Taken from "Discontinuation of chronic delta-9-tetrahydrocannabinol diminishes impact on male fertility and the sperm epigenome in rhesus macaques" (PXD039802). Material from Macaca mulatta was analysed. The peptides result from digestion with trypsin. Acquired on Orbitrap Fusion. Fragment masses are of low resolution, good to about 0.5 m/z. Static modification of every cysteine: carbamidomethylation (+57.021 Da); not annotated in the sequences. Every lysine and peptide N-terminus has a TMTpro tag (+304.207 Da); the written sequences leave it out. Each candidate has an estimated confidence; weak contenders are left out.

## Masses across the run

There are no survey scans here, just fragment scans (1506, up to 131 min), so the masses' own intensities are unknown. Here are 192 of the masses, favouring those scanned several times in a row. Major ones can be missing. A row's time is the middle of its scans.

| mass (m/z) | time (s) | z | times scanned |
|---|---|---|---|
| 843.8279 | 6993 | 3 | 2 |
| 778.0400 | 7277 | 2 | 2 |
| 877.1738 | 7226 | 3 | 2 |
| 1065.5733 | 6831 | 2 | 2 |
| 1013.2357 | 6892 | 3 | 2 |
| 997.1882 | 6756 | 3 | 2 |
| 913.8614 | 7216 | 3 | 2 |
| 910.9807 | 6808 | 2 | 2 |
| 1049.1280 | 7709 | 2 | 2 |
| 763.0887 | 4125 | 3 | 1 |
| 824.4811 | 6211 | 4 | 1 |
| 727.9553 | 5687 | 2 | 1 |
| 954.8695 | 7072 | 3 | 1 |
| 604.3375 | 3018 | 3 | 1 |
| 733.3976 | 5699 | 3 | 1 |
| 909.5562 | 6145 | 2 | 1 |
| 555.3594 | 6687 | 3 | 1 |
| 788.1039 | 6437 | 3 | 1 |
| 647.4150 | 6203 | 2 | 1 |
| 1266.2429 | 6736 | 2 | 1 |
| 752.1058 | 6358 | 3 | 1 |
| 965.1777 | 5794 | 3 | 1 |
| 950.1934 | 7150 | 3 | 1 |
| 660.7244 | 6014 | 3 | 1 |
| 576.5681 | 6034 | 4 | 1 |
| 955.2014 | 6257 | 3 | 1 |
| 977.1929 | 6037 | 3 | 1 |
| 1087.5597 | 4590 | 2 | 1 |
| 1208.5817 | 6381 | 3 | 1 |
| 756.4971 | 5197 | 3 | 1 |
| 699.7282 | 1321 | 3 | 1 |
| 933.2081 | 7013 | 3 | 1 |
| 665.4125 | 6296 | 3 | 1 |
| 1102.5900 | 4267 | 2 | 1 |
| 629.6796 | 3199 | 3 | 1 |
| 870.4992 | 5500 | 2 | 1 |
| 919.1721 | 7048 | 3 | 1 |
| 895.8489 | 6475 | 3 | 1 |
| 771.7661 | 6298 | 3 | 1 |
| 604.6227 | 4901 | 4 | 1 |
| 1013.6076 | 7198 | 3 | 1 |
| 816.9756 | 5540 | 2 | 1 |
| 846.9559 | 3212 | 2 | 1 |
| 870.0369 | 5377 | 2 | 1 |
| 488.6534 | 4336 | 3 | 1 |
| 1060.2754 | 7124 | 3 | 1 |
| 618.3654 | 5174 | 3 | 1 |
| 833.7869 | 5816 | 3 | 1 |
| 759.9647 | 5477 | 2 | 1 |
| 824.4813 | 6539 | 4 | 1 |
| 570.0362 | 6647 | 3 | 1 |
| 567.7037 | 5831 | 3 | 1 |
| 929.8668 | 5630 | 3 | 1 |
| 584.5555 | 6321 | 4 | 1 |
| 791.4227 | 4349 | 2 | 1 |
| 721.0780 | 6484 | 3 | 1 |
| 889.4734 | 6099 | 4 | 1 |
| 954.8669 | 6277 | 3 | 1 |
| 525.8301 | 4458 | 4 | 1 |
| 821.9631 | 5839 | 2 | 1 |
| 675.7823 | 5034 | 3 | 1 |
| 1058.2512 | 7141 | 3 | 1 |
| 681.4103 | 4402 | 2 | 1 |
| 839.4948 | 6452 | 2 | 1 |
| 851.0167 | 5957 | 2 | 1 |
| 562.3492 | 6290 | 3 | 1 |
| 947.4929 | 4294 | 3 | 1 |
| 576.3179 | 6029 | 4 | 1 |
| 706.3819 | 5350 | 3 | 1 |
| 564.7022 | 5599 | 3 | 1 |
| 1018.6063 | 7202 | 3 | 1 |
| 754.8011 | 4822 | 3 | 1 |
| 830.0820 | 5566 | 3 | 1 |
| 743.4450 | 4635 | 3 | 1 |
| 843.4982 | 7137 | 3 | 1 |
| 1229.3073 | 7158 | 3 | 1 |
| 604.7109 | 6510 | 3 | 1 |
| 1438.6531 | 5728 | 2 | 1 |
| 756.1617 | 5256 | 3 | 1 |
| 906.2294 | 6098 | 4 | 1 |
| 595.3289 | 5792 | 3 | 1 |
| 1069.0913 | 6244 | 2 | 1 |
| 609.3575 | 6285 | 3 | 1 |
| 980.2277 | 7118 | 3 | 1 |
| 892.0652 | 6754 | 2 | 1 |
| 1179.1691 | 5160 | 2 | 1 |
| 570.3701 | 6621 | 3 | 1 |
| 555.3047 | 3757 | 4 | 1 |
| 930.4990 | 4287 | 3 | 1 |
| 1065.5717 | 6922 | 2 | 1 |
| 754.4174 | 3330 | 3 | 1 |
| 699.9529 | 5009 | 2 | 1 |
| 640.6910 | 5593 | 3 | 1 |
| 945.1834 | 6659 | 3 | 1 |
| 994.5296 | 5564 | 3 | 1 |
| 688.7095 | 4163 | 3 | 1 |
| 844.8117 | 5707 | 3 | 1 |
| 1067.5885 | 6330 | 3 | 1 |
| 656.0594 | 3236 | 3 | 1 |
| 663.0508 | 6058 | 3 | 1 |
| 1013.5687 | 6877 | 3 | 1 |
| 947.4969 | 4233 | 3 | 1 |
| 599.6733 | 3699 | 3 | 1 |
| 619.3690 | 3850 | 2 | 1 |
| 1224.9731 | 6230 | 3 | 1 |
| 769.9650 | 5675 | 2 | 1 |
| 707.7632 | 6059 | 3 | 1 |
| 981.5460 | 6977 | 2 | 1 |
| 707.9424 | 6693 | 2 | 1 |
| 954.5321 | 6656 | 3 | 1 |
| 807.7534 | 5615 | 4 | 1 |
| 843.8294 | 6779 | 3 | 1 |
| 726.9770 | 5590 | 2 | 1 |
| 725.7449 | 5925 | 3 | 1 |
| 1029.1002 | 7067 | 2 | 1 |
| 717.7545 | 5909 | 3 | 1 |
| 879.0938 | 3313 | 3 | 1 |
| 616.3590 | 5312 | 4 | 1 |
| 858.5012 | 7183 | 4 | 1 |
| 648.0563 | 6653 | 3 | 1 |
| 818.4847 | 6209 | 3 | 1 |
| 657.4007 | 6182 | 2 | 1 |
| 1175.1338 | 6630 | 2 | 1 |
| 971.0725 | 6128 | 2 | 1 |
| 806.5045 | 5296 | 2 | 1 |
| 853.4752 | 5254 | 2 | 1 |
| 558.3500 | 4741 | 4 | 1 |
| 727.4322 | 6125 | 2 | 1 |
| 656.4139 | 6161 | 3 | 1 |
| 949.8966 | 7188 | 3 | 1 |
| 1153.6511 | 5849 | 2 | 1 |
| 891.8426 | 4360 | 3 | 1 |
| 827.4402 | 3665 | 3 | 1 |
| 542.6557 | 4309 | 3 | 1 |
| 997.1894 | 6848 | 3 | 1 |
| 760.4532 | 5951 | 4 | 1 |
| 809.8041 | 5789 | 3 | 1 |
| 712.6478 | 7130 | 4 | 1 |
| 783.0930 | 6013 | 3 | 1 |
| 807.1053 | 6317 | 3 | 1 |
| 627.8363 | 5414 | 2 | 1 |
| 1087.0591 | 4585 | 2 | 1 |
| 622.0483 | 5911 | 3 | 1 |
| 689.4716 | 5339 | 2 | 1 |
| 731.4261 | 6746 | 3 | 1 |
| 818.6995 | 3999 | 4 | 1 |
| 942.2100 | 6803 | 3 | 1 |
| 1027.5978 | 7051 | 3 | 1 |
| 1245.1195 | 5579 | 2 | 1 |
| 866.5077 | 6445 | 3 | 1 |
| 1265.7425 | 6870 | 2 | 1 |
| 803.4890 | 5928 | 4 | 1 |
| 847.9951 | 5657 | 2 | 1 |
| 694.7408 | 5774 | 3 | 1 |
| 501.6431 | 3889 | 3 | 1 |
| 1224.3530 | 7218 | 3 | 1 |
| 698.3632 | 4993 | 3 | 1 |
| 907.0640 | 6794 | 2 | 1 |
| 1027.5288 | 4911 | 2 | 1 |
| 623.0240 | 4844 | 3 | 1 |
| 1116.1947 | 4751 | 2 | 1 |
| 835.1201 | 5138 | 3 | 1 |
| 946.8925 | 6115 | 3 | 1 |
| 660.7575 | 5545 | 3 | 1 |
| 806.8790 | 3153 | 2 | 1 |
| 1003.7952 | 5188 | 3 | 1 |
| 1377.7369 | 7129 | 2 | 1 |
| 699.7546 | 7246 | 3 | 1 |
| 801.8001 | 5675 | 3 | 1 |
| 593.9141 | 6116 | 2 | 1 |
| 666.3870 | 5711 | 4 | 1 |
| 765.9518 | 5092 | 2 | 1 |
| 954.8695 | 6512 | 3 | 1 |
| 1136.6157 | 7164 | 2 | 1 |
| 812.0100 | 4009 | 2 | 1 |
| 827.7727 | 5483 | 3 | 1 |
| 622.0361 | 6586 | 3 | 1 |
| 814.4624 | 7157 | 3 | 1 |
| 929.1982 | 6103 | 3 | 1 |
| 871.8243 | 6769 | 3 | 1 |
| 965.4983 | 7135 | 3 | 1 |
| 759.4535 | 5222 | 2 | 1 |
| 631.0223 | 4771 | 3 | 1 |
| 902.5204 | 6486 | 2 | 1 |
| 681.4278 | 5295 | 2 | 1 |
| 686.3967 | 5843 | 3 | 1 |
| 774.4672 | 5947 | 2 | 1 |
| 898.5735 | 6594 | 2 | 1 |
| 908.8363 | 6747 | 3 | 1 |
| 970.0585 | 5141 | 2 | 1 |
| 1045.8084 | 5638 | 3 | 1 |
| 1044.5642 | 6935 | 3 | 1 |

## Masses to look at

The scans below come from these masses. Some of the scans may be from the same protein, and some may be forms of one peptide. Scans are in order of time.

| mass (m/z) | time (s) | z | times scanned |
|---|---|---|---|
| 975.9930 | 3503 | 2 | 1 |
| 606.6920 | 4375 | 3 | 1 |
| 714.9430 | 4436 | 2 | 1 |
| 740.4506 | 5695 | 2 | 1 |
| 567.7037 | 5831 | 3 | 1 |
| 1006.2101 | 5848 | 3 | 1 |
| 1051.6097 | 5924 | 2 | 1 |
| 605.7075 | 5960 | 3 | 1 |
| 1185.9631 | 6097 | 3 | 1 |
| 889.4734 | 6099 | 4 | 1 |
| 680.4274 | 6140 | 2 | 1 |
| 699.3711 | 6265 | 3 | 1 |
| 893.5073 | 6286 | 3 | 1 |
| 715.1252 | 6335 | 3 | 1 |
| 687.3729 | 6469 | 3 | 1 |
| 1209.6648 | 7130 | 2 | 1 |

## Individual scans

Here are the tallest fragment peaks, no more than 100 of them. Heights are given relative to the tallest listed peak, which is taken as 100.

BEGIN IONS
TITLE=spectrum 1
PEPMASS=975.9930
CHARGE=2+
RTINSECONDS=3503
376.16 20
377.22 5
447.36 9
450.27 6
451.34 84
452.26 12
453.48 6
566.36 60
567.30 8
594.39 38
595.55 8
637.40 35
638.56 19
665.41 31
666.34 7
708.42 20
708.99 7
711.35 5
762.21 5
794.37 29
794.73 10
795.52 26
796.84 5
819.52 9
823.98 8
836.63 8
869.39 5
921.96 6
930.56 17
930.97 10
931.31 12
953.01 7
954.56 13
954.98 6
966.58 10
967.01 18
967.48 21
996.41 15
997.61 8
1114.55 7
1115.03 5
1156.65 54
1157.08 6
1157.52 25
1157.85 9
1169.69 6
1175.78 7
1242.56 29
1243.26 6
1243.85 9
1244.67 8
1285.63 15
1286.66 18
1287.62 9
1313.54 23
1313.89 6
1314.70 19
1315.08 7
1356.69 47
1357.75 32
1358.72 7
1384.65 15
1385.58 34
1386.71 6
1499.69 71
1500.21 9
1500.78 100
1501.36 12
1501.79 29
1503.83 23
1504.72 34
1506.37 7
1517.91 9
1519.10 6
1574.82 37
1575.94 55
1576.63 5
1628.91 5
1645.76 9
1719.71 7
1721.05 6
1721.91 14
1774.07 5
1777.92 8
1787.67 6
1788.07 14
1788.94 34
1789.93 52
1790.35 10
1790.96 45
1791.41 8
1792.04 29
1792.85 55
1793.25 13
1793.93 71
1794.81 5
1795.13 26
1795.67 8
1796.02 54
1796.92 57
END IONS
Fragment annotation: none
Candidate peptides: no reliable match

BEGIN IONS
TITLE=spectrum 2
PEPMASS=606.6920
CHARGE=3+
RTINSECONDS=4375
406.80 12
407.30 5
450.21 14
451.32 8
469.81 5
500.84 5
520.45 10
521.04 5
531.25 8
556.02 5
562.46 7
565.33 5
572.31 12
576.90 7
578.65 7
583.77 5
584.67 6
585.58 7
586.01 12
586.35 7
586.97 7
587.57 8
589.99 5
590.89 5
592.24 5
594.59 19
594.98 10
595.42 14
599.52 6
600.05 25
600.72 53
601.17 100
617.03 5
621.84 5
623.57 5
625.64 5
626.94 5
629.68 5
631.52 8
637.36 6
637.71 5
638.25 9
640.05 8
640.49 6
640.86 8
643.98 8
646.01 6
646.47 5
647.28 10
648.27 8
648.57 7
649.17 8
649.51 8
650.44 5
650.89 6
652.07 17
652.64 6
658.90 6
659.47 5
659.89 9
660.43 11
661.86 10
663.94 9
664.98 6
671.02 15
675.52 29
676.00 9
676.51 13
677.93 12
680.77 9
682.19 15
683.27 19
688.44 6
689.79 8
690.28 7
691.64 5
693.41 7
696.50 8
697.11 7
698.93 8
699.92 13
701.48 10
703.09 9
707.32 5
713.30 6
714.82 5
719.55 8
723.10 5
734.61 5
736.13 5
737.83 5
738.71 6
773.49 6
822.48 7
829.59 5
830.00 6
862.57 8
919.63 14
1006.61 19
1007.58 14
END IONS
Fragment annotation: b5(2+) 406.80 | y4 520.45 | b3 562.46 | y10(2+) 572.31 | b9(2+) 586.01 | parent-18(3+) 601.17 | b4 675.52 | y7 862.57 | y8 919.63 | y9 1006.61 | y9+i 1007.58
Candidate peptides:
#1 VTGLHSGTLQVFVR | firm, 99%

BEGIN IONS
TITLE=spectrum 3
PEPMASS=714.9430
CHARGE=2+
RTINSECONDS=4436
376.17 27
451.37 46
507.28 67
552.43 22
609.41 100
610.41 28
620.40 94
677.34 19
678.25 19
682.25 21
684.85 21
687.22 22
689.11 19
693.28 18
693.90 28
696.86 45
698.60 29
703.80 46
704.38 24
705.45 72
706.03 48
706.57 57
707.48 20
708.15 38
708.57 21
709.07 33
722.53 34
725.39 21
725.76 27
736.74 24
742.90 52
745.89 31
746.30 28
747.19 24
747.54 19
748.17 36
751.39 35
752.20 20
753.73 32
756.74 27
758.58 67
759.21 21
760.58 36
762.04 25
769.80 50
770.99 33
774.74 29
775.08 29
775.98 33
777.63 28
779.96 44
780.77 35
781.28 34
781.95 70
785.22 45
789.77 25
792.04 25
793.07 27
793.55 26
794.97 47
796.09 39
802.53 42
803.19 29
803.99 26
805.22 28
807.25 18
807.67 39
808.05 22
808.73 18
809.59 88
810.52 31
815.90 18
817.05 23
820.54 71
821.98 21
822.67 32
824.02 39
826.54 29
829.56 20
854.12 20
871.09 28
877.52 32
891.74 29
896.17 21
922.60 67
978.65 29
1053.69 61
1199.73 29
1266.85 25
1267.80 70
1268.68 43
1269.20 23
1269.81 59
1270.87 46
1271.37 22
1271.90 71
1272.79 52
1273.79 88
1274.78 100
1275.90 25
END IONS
Fragment annotation: none
Candidate peptides: unassigned

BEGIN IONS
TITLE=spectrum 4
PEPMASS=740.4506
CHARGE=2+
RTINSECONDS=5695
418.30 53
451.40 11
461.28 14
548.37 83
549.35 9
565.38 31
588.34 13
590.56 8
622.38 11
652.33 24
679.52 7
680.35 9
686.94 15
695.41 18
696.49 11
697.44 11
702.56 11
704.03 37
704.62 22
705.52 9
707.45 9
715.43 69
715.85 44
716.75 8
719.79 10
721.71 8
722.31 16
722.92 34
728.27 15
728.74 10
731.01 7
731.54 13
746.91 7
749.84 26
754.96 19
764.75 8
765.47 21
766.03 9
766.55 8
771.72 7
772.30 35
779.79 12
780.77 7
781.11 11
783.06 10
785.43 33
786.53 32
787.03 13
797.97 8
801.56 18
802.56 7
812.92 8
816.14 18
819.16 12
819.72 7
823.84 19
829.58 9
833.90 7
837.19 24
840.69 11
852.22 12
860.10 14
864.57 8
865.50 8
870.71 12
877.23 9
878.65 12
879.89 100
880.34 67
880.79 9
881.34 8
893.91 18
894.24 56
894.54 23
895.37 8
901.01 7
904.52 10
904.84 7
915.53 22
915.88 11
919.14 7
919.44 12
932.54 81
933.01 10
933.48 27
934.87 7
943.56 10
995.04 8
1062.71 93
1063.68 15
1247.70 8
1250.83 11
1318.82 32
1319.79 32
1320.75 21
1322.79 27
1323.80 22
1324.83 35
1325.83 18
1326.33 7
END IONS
Fragment annotation: b1 418.30 | y1 451.40 | y2 548.37 | y2+i 549.35 | b2 565.38 | b3 622.38 | y3 695.41 | parent-18(2+) 731.54 | b4 785.43 | y5 915.53 | b5 932.54 | y6 1062.71 | y6+i 1063.68
Candidate peptides:
#1 IFGYFPK | firm, 98%

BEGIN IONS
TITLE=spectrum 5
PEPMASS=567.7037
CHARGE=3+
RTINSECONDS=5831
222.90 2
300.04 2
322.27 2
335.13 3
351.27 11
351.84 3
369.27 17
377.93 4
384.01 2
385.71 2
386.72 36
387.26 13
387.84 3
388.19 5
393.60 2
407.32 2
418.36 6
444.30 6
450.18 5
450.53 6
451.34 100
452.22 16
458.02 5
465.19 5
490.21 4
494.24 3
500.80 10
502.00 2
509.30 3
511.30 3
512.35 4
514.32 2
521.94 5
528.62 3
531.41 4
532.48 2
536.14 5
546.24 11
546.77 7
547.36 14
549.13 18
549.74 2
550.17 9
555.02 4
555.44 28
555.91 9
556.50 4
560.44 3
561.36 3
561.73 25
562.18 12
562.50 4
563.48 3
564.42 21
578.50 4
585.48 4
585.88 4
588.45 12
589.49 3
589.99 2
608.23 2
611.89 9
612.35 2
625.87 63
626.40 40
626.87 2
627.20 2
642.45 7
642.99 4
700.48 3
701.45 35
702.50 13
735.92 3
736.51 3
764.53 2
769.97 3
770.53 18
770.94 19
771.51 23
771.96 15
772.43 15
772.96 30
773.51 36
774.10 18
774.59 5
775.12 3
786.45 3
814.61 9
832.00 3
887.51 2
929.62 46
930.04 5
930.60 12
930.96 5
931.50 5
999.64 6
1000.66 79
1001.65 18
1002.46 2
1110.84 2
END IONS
Fragment annotation: y3(2+) or b4(2+) 351.27 | y4(2+) 386.72 | b1 418.36 | y5(2+) 444.30 | y1 451.34 | y1+i 452.22 | y6(2+) or b7(2+) 500.80 | b2 531.41 | y2-17 547.36 | parent-18(3+) 561.73 | y2 564.42 | y8(2+) 585.88 | b3 588.45 | b3+i 589.49 | b9(2+) 625.87 | y9(2+) 642.45 | y3 701.45 | y3+i 702.50 | b5 814.61 | y5 887.51 | b6 929.62 | y6 or b7 1000.66
Candidate peptides:
#1 ILGLLDAHLK | firm, 99%

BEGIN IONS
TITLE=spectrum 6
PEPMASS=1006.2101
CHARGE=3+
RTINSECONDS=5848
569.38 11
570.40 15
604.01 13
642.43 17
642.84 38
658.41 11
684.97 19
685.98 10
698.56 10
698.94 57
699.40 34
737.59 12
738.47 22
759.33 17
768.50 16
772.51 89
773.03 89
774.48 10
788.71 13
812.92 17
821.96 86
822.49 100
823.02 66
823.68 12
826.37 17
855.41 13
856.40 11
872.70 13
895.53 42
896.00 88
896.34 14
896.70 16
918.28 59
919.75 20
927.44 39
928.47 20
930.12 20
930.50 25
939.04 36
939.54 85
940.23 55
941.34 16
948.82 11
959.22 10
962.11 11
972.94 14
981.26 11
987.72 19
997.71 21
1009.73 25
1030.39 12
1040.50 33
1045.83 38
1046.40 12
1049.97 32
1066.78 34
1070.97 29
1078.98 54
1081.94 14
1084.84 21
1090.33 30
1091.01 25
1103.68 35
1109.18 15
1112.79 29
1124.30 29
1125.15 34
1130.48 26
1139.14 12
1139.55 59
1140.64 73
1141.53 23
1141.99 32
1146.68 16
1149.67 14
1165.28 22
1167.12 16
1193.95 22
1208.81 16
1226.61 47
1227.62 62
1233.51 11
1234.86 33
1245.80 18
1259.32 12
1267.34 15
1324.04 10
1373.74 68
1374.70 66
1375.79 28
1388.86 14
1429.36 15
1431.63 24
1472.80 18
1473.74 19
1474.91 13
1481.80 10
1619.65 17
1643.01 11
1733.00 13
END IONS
Fragment annotation: y5 569.38 | y11(2+) 570.40 | b6(2+) 642.43 | b7(2+) 698.94 | b1 737.59 | b8(2+) 772.51 | b9(2+) 821.96 | y8 826.37 | b10(2+) 895.53 | y9 927.44 | y9+i 928.47 | b11(2+) 939.54 | b12(2+) 987.72 | y18(2+) 997.71 | b15(2+) 1124.30 | y11 1139.55 | y12 1226.61 | y13 1373.74 | y13+i 1374.70 | y14 1472.80 | y14+i 1473.74 | y15 1619.65 | b9 1643.01 | y16 1733.00
Candidate peptides:
#1 KPSTFNLFVFSPDTGTVSGSYR isolated at M+1 | good, 95%

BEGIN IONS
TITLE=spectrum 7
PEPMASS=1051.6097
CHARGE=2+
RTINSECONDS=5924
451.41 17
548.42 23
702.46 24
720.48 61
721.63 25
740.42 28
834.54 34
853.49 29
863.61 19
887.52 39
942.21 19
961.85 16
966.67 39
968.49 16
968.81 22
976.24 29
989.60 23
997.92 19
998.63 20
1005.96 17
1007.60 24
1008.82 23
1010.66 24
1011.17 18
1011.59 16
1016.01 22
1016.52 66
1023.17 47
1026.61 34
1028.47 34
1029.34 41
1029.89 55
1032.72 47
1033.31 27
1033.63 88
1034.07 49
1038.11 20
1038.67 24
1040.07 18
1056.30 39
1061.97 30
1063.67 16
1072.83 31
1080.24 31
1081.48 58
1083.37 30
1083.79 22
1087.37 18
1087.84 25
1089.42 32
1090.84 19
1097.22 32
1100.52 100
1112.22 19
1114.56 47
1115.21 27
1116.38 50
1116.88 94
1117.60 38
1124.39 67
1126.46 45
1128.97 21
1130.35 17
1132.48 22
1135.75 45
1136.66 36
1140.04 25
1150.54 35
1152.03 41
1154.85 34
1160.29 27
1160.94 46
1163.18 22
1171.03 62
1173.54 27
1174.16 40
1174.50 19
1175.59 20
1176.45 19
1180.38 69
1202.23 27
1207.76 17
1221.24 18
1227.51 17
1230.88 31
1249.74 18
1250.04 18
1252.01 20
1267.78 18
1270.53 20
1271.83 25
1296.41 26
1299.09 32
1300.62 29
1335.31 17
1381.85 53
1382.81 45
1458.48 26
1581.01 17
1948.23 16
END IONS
Fragment annotation: y1 451.41 | y4-18 702.46 | y4 720.48 | y4+i 721.63 | b4 740.42 | y5 834.54 | b5 853.49 | b6 966.67 | y8 1135.75 | y8+i 1136.66 | b8 1154.85 | b9-18 1249.74 | b9 1267.78 | b10 1381.85 | b10+i 1382.81
Candidate peptides:
#1 SFSNIISTLNPTAK isolated at M+1 | tentative, 60%
#2 SFSNIISTLN[Deamidated]PTAK | speculative, 5%
The 1 Da shift has two readings: isotope or deamidation.

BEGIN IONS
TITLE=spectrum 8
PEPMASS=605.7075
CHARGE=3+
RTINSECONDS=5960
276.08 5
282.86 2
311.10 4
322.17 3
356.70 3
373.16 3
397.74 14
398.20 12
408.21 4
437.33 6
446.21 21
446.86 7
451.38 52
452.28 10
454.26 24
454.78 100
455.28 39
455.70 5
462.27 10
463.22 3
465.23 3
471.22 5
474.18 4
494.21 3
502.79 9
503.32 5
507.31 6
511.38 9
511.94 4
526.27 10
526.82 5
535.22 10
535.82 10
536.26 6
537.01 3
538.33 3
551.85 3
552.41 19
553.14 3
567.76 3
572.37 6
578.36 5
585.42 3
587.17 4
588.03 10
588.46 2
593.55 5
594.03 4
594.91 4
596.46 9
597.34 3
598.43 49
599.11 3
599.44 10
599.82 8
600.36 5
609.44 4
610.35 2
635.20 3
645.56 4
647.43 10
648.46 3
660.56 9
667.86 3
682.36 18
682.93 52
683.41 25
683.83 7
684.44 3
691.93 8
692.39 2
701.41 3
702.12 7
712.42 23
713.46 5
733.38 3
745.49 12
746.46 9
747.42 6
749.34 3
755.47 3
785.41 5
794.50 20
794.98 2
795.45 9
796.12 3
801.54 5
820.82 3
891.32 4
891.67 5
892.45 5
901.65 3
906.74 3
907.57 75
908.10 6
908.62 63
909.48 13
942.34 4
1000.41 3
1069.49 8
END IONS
Fragment annotation: y1 451.38 | y1+i 452.28 | b5(2+) 454.26 | b6(2+) 502.79 | y6(2+) 511.38 | b7(2+) 552.41 | y2 598.43 | b3 647.43 | b3+i 648.46 | b9(2+) 682.93 | y3 712.42 | y3+i 713.46 | b4 794.50 | b5 907.57
Candidate peptides:
#1 TQIFLPVNFK | firm, 99%

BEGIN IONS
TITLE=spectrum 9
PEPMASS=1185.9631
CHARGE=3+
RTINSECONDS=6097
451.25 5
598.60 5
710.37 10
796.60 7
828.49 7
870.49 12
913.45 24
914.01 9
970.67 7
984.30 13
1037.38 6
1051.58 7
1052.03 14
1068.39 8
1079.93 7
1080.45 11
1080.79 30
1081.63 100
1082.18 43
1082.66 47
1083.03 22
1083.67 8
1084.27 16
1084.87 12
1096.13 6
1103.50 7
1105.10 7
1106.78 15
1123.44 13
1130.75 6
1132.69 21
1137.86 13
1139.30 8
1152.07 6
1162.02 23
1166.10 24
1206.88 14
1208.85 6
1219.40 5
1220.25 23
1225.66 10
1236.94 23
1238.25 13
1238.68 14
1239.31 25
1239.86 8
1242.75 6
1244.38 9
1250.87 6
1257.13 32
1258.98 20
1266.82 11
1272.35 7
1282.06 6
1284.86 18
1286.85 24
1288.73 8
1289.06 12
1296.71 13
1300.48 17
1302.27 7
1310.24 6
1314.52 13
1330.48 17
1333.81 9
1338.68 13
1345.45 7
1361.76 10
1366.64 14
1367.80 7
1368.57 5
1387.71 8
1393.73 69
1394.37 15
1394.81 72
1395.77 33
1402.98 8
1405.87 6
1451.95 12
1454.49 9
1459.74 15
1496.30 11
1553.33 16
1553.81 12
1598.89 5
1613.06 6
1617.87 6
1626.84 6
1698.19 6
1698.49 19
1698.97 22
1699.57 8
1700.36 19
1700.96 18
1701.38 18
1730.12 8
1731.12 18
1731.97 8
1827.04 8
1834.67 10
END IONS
Fragment annotation: y1 451.25 | y4 710.37 | y5 870.49 | y11(2+) 913.45 | y13(2+) 1052.03 | y7 1080.79 | b12(2+) 1081.63 | y16(2+) or a7 1225.66 | b15(2+) 1238.25 | b16(2+) 1286.85 | y9 1296.71 | a8 1338.68 | b8 1366.64 | b8+i 1367.80 | y10 1393.73 | b19(2+) 1451.95 | b10-18 1598.89
Candidate peptides:
#1 NINNCWFLSYIKPSEPICGSDK isolated at M+1 | good, 85%

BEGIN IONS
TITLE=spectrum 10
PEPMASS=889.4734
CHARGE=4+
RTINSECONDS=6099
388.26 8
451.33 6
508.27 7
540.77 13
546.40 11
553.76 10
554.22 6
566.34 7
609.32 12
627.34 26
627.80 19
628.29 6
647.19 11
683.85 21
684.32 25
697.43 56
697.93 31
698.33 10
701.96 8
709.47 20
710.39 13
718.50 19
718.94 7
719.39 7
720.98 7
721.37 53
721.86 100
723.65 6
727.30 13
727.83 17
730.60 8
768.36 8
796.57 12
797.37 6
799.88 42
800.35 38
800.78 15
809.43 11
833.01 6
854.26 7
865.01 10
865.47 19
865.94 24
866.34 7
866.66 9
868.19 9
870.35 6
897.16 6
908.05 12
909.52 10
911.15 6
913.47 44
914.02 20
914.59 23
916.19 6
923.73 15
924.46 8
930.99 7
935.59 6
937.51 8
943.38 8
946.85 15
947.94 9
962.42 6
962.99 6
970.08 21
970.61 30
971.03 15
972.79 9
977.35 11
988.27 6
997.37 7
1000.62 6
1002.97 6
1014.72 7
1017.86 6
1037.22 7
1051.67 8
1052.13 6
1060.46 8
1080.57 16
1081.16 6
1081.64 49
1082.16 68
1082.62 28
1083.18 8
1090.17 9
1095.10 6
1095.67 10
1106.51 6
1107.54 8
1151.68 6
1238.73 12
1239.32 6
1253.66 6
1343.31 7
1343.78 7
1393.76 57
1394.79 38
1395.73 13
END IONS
Fragment annotation: y1 451.33 | y7(2+) 540.77 | y2 566.34 | y12(3+) 647.19 | y10(2+) 697.43 | b11(2+) 865.47 | y5 870.35 | y11(2+) 913.47 | y12(2+) 970.08 | y13(2+) 1051.67 | y7 1080.57 | b12(2+) 1081.64 | y14(2+) 1095.10 | b6 1106.51 | y15(2+) 1151.68 | b7 1253.66 | b17(2+) 1343.31 | y10 1393.76 | y10+i 1394.79
Candidate peptides:
#1 NINNCWFLSYIKPSEPICGSDK | firm, 99%

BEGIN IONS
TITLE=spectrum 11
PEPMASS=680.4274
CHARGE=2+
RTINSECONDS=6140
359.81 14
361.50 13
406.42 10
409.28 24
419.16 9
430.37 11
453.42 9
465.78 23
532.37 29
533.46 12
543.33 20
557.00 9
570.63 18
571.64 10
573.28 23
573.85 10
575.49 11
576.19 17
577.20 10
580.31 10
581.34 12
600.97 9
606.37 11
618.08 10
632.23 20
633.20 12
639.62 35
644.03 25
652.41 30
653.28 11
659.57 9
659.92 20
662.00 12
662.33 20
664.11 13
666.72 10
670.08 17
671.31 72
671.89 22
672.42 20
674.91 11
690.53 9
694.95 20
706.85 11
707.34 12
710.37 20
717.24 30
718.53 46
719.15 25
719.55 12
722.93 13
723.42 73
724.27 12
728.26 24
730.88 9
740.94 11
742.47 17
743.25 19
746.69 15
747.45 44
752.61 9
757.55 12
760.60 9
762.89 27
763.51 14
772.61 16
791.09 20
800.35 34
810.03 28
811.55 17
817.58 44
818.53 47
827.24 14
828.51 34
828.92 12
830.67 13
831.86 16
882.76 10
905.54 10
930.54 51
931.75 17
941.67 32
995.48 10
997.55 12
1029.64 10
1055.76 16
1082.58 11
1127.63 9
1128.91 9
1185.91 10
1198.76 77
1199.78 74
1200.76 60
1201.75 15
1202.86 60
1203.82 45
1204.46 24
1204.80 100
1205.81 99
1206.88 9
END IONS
Fragment annotation: y4 430.37 | b2 532.37 | b2+i 533.46 | y5 543.33 | parent-18(2+) 671.31 | a3 690.53 | b3 718.53 | y7-17 811.55 | b4 817.58 | y7 828.51 | b5 930.54 | y8 941.67 | b6 1029.64
Candidate peptides:
#1 NLWVLVVGR | firm, 99%

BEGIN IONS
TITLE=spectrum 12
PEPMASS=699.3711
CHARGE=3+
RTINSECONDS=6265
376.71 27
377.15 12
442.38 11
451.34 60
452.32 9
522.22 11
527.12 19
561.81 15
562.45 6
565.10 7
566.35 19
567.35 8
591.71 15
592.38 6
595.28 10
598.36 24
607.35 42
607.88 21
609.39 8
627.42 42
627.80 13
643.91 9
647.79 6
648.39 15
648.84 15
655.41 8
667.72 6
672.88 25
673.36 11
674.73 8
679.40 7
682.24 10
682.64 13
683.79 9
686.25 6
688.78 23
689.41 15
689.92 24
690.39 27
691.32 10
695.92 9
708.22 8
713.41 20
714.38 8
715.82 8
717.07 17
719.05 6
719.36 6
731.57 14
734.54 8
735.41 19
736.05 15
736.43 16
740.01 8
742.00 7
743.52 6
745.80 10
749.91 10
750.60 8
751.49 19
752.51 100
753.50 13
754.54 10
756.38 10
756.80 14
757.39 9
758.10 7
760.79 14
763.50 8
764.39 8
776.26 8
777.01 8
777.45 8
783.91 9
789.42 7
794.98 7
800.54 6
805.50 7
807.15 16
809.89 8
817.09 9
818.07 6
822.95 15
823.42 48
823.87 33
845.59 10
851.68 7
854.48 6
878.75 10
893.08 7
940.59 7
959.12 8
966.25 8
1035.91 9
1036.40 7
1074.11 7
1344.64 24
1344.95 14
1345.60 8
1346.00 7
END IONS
Fragment annotation: y5(2+) 442.38 | y1 451.34 | y1+i 452.32 | y6(2+) 522.22 | y2 598.36 | b8(2+) 607.35 | y3 655.41 | b9(2+) 672.88 | b4 679.40 | y4-18 734.54 | y4-17 735.41 | b11(2+) 749.91 | y4 752.51 | y4+i 753.50 | b12(2+) 823.42 | b6 940.59 | b9 1344.64
Candidate peptides:
#1 IGGFTCLCMPGFK | firm, 99%

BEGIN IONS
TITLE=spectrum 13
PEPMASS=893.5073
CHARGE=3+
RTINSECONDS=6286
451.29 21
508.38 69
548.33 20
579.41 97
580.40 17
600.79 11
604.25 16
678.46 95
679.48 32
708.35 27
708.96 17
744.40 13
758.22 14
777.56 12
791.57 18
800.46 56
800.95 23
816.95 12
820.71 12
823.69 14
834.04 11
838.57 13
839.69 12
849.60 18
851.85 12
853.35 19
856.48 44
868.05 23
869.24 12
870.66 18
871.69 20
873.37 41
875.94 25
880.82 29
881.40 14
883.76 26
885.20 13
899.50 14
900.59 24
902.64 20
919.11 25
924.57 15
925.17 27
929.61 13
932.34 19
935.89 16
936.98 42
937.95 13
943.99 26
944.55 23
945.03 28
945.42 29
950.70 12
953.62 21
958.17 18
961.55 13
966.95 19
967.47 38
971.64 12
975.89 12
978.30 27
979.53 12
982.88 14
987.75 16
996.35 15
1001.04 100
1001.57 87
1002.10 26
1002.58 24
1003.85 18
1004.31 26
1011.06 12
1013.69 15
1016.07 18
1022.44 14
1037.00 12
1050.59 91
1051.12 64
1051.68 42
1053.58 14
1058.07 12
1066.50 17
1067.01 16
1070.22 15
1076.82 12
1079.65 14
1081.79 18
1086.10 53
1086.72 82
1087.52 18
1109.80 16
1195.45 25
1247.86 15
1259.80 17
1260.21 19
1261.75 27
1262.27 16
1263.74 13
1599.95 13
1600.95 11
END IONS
Fragment annotation: y1 451.29 | y2 508.38 | y3 579.41 | y3+i 580.40 | y4 678.46 | y4+i 679.48 | y5 791.57 | b9(2+) 800.46 | b10(2+) 880.82 | b11(2+) 944.55 | b3 953.62 | b12(2+) 1001.04 | b13(2+) 1050.59 | y7 1079.65 | b14(2+) 1086.10 | y9 1263.74 | b9 1599.95 | b9+i 1600.95
Candidate peptides:
#1 SKEEAFDAICQLVAGK | firm, 99%

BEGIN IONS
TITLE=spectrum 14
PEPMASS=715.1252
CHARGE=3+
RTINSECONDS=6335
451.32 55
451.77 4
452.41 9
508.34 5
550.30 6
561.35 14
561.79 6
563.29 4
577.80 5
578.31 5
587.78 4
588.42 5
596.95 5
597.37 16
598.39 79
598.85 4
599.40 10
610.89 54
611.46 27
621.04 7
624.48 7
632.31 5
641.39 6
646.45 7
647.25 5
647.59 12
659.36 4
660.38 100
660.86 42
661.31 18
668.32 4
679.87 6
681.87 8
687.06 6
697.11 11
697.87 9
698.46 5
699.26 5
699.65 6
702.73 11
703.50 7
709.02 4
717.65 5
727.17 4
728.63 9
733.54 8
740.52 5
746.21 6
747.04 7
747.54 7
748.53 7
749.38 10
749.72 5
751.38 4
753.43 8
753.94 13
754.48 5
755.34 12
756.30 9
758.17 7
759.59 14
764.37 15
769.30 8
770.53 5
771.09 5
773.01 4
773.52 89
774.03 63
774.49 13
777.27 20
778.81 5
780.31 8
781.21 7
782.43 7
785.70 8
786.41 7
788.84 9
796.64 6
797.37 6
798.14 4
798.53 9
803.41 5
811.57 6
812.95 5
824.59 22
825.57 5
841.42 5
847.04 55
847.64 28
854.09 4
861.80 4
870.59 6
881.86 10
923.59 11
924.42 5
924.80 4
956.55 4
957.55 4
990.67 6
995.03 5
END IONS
Fragment annotation: y1 451.32 | b8(2+) 561.35 | y2 598.39 | b9(2+) 610.89 | b10(2+) 660.38 | y10(2+) 697.11 | b4-18 733.54 | b4 751.38 | b12(2+) 773.52 | y4 824.59 | y4+i 825.57 | b13(2+) 847.04 | y5 923.59 | y5+i 924.42
Candidate peptides:
#1 VLHPLEGAVVIIFK | tentative, 45%

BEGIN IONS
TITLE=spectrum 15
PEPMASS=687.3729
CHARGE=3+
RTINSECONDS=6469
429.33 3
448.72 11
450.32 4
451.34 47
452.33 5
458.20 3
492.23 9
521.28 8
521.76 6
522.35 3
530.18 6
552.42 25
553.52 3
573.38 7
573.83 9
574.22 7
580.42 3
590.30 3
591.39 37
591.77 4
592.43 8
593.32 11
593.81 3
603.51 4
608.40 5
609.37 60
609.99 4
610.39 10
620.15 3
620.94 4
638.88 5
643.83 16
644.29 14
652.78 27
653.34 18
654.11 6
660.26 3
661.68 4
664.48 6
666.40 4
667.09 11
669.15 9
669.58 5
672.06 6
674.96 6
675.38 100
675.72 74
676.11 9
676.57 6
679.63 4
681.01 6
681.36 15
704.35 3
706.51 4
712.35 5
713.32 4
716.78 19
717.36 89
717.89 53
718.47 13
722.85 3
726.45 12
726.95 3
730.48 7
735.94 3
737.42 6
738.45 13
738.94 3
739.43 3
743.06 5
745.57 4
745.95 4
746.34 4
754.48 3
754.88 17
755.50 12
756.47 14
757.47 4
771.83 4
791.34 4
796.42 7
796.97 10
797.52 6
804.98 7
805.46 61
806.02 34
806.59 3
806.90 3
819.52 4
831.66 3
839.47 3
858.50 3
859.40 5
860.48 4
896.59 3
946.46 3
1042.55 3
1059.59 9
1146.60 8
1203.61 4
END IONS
Fragment annotation: y1 451.34 | y2 552.42 | y2+i 553.52 | b7(2+) 573.83 | y3 609.37 | b9-18(2+) 643.83 | b9(2+) 652.78 | parent-18(3+) 681.36 | b3 712.35 | b10-18(2+) 717.36 | b10(2+) 726.45 | y4-18 738.45 | b11(2+) 754.88 | y4 756.47 | y4+i 757.47 | b4 859.40 | b5 946.46 | b6 1059.59 | b7 1146.60 | b8 1203.61
Candidate peptides:
#1 FEMFSLSGTFGTK | firm, 99%

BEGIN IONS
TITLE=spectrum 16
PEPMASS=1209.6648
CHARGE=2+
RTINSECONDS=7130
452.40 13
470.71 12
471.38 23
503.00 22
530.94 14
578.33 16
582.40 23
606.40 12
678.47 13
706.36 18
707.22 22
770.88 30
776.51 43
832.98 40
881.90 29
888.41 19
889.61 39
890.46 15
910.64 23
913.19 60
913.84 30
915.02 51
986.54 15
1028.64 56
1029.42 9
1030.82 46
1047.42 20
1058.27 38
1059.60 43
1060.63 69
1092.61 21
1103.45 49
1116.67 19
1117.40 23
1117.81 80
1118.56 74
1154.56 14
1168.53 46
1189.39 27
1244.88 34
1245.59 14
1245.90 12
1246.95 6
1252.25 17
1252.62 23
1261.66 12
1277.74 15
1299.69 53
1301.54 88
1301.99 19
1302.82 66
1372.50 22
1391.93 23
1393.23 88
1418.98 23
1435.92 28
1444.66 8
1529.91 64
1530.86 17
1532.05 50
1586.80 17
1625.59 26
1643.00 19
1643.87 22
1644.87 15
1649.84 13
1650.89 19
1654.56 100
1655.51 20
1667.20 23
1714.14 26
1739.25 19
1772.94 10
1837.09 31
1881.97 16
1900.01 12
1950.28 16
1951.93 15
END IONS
Fragment annotation: y4-18 452.40 | b4 776.51 | b5 889.61 | b5+i 890.46 | y8 1028.64 | b7 1117.81 | y10 1244.88 | y11 1301.54 | y13 1529.91 | y13+i 1530.86 | y14 1643.00 | y14+i 1643.87 | b12 1649.84 | y15 1714.14 | y16-18 1881.97 | y16 1900.01
Candidate peptides:
#1 TLWAILDGTDQMWLPVVR | firm, 99%

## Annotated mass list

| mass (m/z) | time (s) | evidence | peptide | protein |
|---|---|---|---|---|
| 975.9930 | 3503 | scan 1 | unknown | - |
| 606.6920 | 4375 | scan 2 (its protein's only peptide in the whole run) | VTGLHSGTLQVFVR | NPNT (rests on one peptide) |
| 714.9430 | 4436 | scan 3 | unknown | - |
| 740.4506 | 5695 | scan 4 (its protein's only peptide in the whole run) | IFGYFPK | MIA3 (rests on one peptide) |
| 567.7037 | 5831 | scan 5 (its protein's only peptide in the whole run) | ILGLLDAHLK | EEF1G (rests on one peptide) |
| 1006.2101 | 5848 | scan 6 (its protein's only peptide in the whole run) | KPSTFNLFVFSPDTGTVSGSYR isolated at M+1 | IDUA (rests on one peptide) |
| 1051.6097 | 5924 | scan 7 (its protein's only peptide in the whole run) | SFSNIISTLNPTAK isolated at M+1 (uncertain) | QPCT, if the peptide is right (rests on one peptide) |
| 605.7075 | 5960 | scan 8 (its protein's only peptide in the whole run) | TQIFLPVNFK | ART3 (rests on one peptide) |
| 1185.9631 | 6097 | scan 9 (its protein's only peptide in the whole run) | NINNCWFLSYIKPSEPICGSDK isolated at M+1 | SPINK8 (rests on one peptide) |
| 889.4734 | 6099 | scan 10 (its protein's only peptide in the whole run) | NINNCWFLSYIKPSEPICGSDK | SPINK8 (rests on one peptide) |
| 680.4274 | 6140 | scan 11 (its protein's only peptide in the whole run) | NLWVLVVGR | CPM (rests on one peptide) |
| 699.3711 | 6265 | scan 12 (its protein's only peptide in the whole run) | IGGFTCLCMPGFK | NOTCH2 (rests on one peptide) |
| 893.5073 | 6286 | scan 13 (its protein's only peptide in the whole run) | SKEEAFDAICQLVAGK | TPPP3 (rests on one peptide) |
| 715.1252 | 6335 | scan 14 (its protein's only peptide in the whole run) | VLHPLEGAVVIIFK (only a guess) | ALCAM, if the peptide is right (rests on one peptide) |
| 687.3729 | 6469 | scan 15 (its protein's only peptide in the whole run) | FEMFSLSGTFGTK | VNN2 (rests on one peptide) |
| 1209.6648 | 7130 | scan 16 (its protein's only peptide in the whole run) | TLWAILDGTDQMWLPVVR | a variant or close relative of PGAM1 (rests on one peptide) |